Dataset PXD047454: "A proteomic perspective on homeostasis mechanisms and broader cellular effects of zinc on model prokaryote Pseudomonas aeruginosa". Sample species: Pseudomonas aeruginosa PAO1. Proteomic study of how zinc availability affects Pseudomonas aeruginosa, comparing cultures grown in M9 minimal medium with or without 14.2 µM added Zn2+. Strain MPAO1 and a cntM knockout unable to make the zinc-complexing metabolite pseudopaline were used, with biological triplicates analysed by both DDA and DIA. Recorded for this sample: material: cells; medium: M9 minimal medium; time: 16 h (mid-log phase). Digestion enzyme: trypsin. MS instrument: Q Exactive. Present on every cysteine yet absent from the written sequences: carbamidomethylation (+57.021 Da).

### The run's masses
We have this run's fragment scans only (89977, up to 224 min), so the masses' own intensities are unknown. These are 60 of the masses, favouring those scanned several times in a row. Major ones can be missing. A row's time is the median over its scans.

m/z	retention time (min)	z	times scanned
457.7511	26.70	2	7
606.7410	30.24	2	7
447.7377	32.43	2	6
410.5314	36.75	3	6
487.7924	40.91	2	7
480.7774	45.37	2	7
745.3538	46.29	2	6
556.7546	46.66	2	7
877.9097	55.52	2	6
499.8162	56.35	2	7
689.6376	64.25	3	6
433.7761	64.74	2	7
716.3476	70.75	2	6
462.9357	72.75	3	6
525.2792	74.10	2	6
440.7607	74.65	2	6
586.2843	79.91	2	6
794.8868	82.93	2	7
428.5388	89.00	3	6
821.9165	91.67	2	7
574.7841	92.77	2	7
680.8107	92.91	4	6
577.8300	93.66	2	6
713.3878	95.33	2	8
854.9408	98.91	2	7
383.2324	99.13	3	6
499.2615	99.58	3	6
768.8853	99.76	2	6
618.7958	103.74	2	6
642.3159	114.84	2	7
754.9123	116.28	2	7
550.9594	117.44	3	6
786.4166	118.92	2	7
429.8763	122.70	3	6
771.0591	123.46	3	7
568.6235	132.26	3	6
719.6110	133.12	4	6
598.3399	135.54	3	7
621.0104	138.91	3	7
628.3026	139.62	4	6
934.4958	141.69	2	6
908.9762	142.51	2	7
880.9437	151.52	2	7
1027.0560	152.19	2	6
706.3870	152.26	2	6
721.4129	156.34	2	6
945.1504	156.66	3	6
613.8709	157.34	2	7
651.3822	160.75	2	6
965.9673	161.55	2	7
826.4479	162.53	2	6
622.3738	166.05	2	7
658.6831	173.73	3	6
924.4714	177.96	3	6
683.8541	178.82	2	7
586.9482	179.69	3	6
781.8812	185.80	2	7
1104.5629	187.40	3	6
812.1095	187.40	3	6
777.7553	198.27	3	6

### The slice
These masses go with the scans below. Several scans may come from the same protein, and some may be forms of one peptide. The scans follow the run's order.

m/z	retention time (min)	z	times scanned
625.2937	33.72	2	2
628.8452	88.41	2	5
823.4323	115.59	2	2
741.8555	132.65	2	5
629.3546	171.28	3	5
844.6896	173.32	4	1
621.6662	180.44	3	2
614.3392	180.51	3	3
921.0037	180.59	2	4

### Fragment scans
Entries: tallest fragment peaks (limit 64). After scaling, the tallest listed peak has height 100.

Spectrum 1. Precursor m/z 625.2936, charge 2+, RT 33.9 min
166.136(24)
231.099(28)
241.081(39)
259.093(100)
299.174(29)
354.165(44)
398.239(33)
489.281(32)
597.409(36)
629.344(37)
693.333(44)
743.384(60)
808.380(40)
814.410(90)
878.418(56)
Best candidate: EELANGM[Oxidation]SVQR
Conf.: 90%
Explained peaks: 231.099: a2, 241.081: b2-H2O, 259.093: b2, 299.174: internal-LAN, 354.165: b3-H2O, 489.281: y4, 693.333: y6, 743.384: y7-CH4SO, 878.418: y8

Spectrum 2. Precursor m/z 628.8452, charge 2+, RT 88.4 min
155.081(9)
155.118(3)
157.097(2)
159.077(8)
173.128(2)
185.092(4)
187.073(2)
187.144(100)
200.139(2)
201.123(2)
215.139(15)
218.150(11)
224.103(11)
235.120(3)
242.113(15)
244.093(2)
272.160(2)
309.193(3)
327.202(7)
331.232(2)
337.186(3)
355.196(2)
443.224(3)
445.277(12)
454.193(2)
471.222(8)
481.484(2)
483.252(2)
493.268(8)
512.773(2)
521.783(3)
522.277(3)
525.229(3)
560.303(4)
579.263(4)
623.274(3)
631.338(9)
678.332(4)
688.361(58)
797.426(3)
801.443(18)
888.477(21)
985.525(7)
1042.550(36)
Best candidate: TIGPSLGADNIAK
Conf.: 99%
Explained peaks: 155.081: internal-GP, 157.097: internal-PS-CO, 159.077: internal-AD-CO, 185.092: internal-PS, 187.073: internal-AD, 187.144: a2, 200.139: y2-H2O, 201.123: y2-NH3, 215.139: b2, 218.150: y2, 224.103: internal-GPS-H2O, 242.113: internal-GPS, 244.093: internal-GAD, 272.160: b3, 331.232: y3, 355.196: internal-IGPS, 445.277: y4, 493.268: y10^2, 512.773: y11-H2O^2, 521.783: y11^2, 560.303: y5, 631.338: y6, 688.361: y7, 801.443: y8, 888.477: y9, 985.525: y10, 1042.550: y11

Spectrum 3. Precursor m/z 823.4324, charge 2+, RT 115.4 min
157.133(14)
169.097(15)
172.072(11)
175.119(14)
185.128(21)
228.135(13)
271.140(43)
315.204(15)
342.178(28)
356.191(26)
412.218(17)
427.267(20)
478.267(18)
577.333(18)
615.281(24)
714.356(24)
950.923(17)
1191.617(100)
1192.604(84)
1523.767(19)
Best candidate: AINGVPASEMVVYPAK
Conf.: 90%
Explained peaks: 157.133: a2, 185.128: b2, 271.140: internal-NGV, 315.204: y3, 356.191: b4, 478.267: y4, 577.333: y5, 615.281: internal-PASEMV, 1191.617: y11

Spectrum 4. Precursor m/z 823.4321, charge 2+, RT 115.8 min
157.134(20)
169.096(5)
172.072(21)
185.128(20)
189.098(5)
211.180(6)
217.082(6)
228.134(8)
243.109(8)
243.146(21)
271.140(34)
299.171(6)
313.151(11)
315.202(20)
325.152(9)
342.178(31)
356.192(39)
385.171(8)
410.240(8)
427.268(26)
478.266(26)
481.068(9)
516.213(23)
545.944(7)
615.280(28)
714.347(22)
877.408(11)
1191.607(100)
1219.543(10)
Same precursor as scan 3 and at about the same time. Recurring here: scan 3's b2, b4, y3, y4 and y11.
Best candidate: AINGVPASEMVVYPAK
Conf.: 90%
Explained peaks: 157.134: a2, 169.096: internal-PA, 172.072: internal-NG, 185.128: b2, 217.082: internal-SE, 228.134: internal-IN, 271.140: internal-NGV, 299.171: b3, 315.202: y3, 356.192: b4, 385.171: internal-PASE, 478.266: y4, 516.213: internal-PASEM, 615.280: internal-PASEMV, 1191.607: y11

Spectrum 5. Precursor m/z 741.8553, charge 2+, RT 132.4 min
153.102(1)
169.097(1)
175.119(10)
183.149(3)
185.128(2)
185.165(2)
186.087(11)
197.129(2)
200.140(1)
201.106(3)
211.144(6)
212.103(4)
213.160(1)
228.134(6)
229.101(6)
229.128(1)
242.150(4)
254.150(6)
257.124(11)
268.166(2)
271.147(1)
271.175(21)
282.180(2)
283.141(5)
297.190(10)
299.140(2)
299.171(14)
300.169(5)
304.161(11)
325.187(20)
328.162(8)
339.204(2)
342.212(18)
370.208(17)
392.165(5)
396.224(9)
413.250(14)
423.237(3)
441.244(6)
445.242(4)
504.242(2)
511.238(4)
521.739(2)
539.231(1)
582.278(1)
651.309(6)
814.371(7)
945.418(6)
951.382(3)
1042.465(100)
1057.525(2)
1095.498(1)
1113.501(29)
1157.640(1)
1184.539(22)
Best candidate: AGGLAAPMYFAEER
Conf.: 99%
Explained peaks: 169.097: internal-AP, 175.119: y1, 185.128: internal-LA, 186.087: b3, 201.106: internal-PM-CO, 228.134: internal-GGL, 229.101: internal-PM, 242.150: internal-GLA, 271.175: a4, 299.171: b4, 304.161: y2, 342.212: a5, 370.208: b5, 392.165: internal-PMY, 413.250: a6, 423.237: b6-H2O, 441.244: b6, 504.242: y4, 521.739: y8^2, 539.231: internal-PMYF, 651.309: y5, 814.371: y6, 945.418: y7, 1042.465: y8, 1095.498: y9-H2O, 1113.501: y9, 1184.539: y10

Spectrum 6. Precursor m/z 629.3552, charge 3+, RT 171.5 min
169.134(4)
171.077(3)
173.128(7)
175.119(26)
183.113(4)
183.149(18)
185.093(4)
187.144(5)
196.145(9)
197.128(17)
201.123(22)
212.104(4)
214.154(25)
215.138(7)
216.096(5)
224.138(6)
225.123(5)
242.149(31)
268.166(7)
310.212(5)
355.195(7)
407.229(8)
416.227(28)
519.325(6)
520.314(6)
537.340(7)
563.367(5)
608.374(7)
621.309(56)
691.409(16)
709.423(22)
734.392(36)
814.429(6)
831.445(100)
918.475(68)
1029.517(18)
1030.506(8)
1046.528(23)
Best candidate: QIISLATIQSPLGNQFR
Conf.: 90%
Explained peaks: 173.128: internal-IS-CO, 175.119: y1, 183.113: internal-IS-H2O, 185.093: internal-SP, 187.144: internal-TI-CO, 197.128: internal-TI-H2O, 201.123: internal-IS, 214.154: a2, 215.138: internal-TI, 216.096: internal-QS, 224.138: b2-H2O, 225.123: b2-NH3, 242.149: b2, 268.166: internal-PLG, 355.195: internal-SPLG, 416.227: y7^2, 537.340: b5-H2O, 608.374: b6-H2O, 621.309: y5, 709.423: b7-H2O, 734.392: y6, 831.445: y7, 918.475: y8, 1029.517: y9-NH3, 1046.528: y9

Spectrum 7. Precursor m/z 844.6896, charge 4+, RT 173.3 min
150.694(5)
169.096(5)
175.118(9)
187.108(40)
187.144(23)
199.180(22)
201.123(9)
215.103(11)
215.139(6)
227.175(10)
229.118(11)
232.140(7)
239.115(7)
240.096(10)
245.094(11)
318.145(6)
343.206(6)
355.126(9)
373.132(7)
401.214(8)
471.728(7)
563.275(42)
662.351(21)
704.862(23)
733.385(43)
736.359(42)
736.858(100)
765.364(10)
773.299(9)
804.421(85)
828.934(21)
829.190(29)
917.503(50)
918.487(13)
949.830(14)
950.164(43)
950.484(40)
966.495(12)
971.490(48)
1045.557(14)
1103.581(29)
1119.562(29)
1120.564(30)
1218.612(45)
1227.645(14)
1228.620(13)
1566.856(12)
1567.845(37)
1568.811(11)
Best candidate: no peptide assigned
A peptide near this m/z would explain some peaks: DVEQDWLAAVTTEGR (2+), giving 175.118: y1, 215.103: b2, 232.140: y2, 563.275: y5, 662.351: y6, 733.385: y7, 804.421: y8, 917.503: y9, 1103.581: y10, 1218.612: y11

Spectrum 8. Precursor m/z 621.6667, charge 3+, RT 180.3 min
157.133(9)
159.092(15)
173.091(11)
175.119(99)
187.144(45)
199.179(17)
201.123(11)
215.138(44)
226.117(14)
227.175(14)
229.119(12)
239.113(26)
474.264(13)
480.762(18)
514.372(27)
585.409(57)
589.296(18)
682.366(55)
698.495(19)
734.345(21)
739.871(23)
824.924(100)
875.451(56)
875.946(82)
Best candidate: ITGLDGPGESSELALLLR plus a sodium ion in place of a proton (+21.982 Da), site not determined
Conf.: 40%
Explained peaks: 175.119: y1, 187.144: a2, 199.179: internal-LL-CO, 201.123: internal-LD-CO, 215.138: b2, 227.175: internal-LL, 229.119: internal-LD, 514.372: y4, 585.409: y5, 682.366: y13^2, 698.495: y6, 739.871: y14^2, 824.924: y16^2, 875.451: y17^2, 875.946: y17^2 isotope

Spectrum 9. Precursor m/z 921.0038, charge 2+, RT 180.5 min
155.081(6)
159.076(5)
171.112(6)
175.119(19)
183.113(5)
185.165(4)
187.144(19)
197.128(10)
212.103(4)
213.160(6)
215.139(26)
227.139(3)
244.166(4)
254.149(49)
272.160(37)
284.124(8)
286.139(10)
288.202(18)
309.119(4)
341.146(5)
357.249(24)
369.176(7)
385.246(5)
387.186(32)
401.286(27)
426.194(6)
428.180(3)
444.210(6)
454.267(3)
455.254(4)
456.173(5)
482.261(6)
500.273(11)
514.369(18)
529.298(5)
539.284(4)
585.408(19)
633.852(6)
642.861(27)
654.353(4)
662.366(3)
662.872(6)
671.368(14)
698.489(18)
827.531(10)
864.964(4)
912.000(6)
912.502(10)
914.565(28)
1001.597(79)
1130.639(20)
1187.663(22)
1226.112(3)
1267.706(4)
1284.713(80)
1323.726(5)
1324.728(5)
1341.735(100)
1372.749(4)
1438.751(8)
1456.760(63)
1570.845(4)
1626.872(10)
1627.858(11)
Best candidate: ITGLDGPGESSELALLLR
Conf.: 99%
Explained peaks: 155.081: internal-GP, 159.076: internal-TG, 171.112: internal-GL, 175.119: y1, 187.144: a2, 197.128: b2-H2O, 212.103: internal-GPG, 215.139: b2, 244.166: a3, 254.149: b3-H2O, 272.160: b3, 284.124: internal-PGE, 286.139: internal-GLD, 288.202: y2, 341.146: internal-GPGE, 357.249: a4, 385.246: b4, 387.186: internal-TGLD, 401.286: y3, 482.261: b5-H2O, 500.273: b5, 514.369: y4, 539.284: b6-H2O, 585.408: y5, 633.852: y12-H2O^2, 642.861: y12^2, 662.366: y13-H2O^2, 662.872: y13-H2O^2 isotope, 671.368: y13^2, 698.489: y6, 827.531: y7, 912.000: p-H2O^2, 912.502: p-H2O^2 isotope, 914.565: y8, 1001.597: y9, 1130.639: y10, 1187.663: y11, 1284.713: y12, 1323.726: y13-H2O, 1324.728: y13-H2O isotope, 1341.735: y13, 1438.751: y14-H2O, 1456.760: y14, 1626.872: y16

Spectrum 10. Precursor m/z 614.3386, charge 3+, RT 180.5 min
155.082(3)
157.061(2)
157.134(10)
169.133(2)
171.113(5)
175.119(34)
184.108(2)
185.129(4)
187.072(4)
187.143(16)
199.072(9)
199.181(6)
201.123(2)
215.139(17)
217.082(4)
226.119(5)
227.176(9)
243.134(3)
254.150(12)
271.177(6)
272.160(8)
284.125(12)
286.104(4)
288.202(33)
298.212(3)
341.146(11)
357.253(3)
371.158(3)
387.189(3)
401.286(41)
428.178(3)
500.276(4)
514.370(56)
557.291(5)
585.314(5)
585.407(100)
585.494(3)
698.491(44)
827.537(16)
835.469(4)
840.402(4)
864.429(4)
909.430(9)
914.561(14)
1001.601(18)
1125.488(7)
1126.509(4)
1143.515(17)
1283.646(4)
Same neutral mass as scan 9, at another charge and at about the same time. Recurring here: that scan's y2, y3, y4, y5, y6, y7, y8 and y9.
Best candidate: ITGLDGPGESSELALLLR
Conf.: 99%
Explained peaks: 155.082: internal-GP, 157.134: internal-LA-CO, 171.113: internal-GL, 175.119: y1, 185.129: internal-LA, 187.072: internal-GE, 187.143: a2, 199.072: internal-ES-H2O, 199.181: internal-LL-CO, 215.139: b2, 217.082: internal-ES, 227.176: internal-LL, 243.134: internal-EL, 254.150: b3-H2O, 271.177: y2-NH3, 272.160: b3, 284.125: internal-PGE, 288.202: y2, 298.212: internal-LAL, 341.146: internal-GPGE, 371.158: internal-PGES, 387.189: internal-TGLD, 401.286: y3, 514.370: y4, 557.291: b6, 585.407: y5, 698.491: y6, 827.537: y7, 840.402: b9, 909.430: b10-H2O, 914.561: y8, 1001.601: y9, 1143.515: b12

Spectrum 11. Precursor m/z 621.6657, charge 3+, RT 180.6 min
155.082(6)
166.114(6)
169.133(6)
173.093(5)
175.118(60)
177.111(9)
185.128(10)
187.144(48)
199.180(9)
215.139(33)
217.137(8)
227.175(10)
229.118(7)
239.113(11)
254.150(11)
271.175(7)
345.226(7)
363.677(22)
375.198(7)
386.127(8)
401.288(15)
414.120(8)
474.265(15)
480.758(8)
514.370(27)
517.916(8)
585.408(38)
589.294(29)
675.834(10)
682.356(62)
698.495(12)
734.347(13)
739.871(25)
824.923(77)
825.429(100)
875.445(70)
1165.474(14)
Against scan 10, the neutral mass is about 21.98 Da heavier. The peaks in common include scan 10's b2, y1, y3, y4, y5 and y6.
Best candidate: ITGLDGPGESSELALLLR plus a sodium ion in place of a proton (+21.982 Da), site not determined
Conf.: 90%
Explained peaks: 155.082: internal-GP, 175.118: y1, 185.128: internal-LA, 187.144: a2, 199.180: internal-LL-CO, 215.139: b2, 227.175: internal-LL, 229.118: internal-LD, 254.150: b3-H2O, 271.175: y2-NH3, 401.288: y3, 514.370: y4, 585.408: y5, 682.356: y13^2, 698.495: y6, 739.871: y14^2, 824.923: y16^2, 825.429: y16^2 isotope, 875.445: y17^2

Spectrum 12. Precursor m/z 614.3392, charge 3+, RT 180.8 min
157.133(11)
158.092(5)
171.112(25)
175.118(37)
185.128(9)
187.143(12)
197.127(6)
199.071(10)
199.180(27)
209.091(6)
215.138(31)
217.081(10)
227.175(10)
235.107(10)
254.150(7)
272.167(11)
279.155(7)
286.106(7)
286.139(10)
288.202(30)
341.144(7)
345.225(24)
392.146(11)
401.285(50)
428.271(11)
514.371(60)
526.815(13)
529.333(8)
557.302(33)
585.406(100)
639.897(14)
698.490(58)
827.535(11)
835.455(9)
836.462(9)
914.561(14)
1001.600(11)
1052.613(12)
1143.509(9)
The same precursor as scan 10 and at about the same time. Recurring here: that scan's y2, y3, y4, y5, y6, y7, y8 and y9.
Best candidate: ITGLDGPGESSELALLLR
Conf.: 99%
Explained peaks: 157.133: internal-LA-CO, 158.092: y1-NH3, 171.112: internal-GL, 175.118: y1, 185.128: internal-LA, 187.143: a2, 197.127: b2-H2O, 199.071: internal-ES-H2O, 199.180: internal-LL-CO, 215.138: b2, 217.081: internal-ES, 227.175: internal-LL, 254.150: b3-H2O, 286.139: internal-GLD, 288.202: y2, 341.144: internal-GPGE, 401.285: y3, 514.371: y4, 585.406: y5, 698.490: y6, 827.535: y7, 914.561: y8, 1001.600: y9, 1143.509: b12

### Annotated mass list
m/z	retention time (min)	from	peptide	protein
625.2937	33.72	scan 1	EELANGM[Oxidation]SVQR	secD
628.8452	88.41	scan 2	TIGPSLGADNIAK	secD
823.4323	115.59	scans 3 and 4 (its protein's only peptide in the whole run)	AINGVPASEMVVYPAK	dsbC (rests on one peptide)
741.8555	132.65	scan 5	AGGLAAPMYFAEER	secD
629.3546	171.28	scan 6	QIISLATIQSPLGNQFR	secD
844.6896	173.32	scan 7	unlabelled	-
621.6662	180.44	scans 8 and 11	ITGLDGPGESSELALLLR with a sodium ion in place of a proton (+21.982 Da) (unlocalised)	secD
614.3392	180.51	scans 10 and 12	ITGLDGPGESSELALLLR	secD
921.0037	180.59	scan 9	ITGLDGPGESSELALLLR	secD

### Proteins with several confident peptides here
- Scans 1, 2, 5, 6, 9, 10, 11 and 12: 5 peptides of Protein translocase subunit SecD (secD, Q9HXI1). These scans cover residues 397-458 and 535-545 of its 620 residues. Scan 8 may belong here too.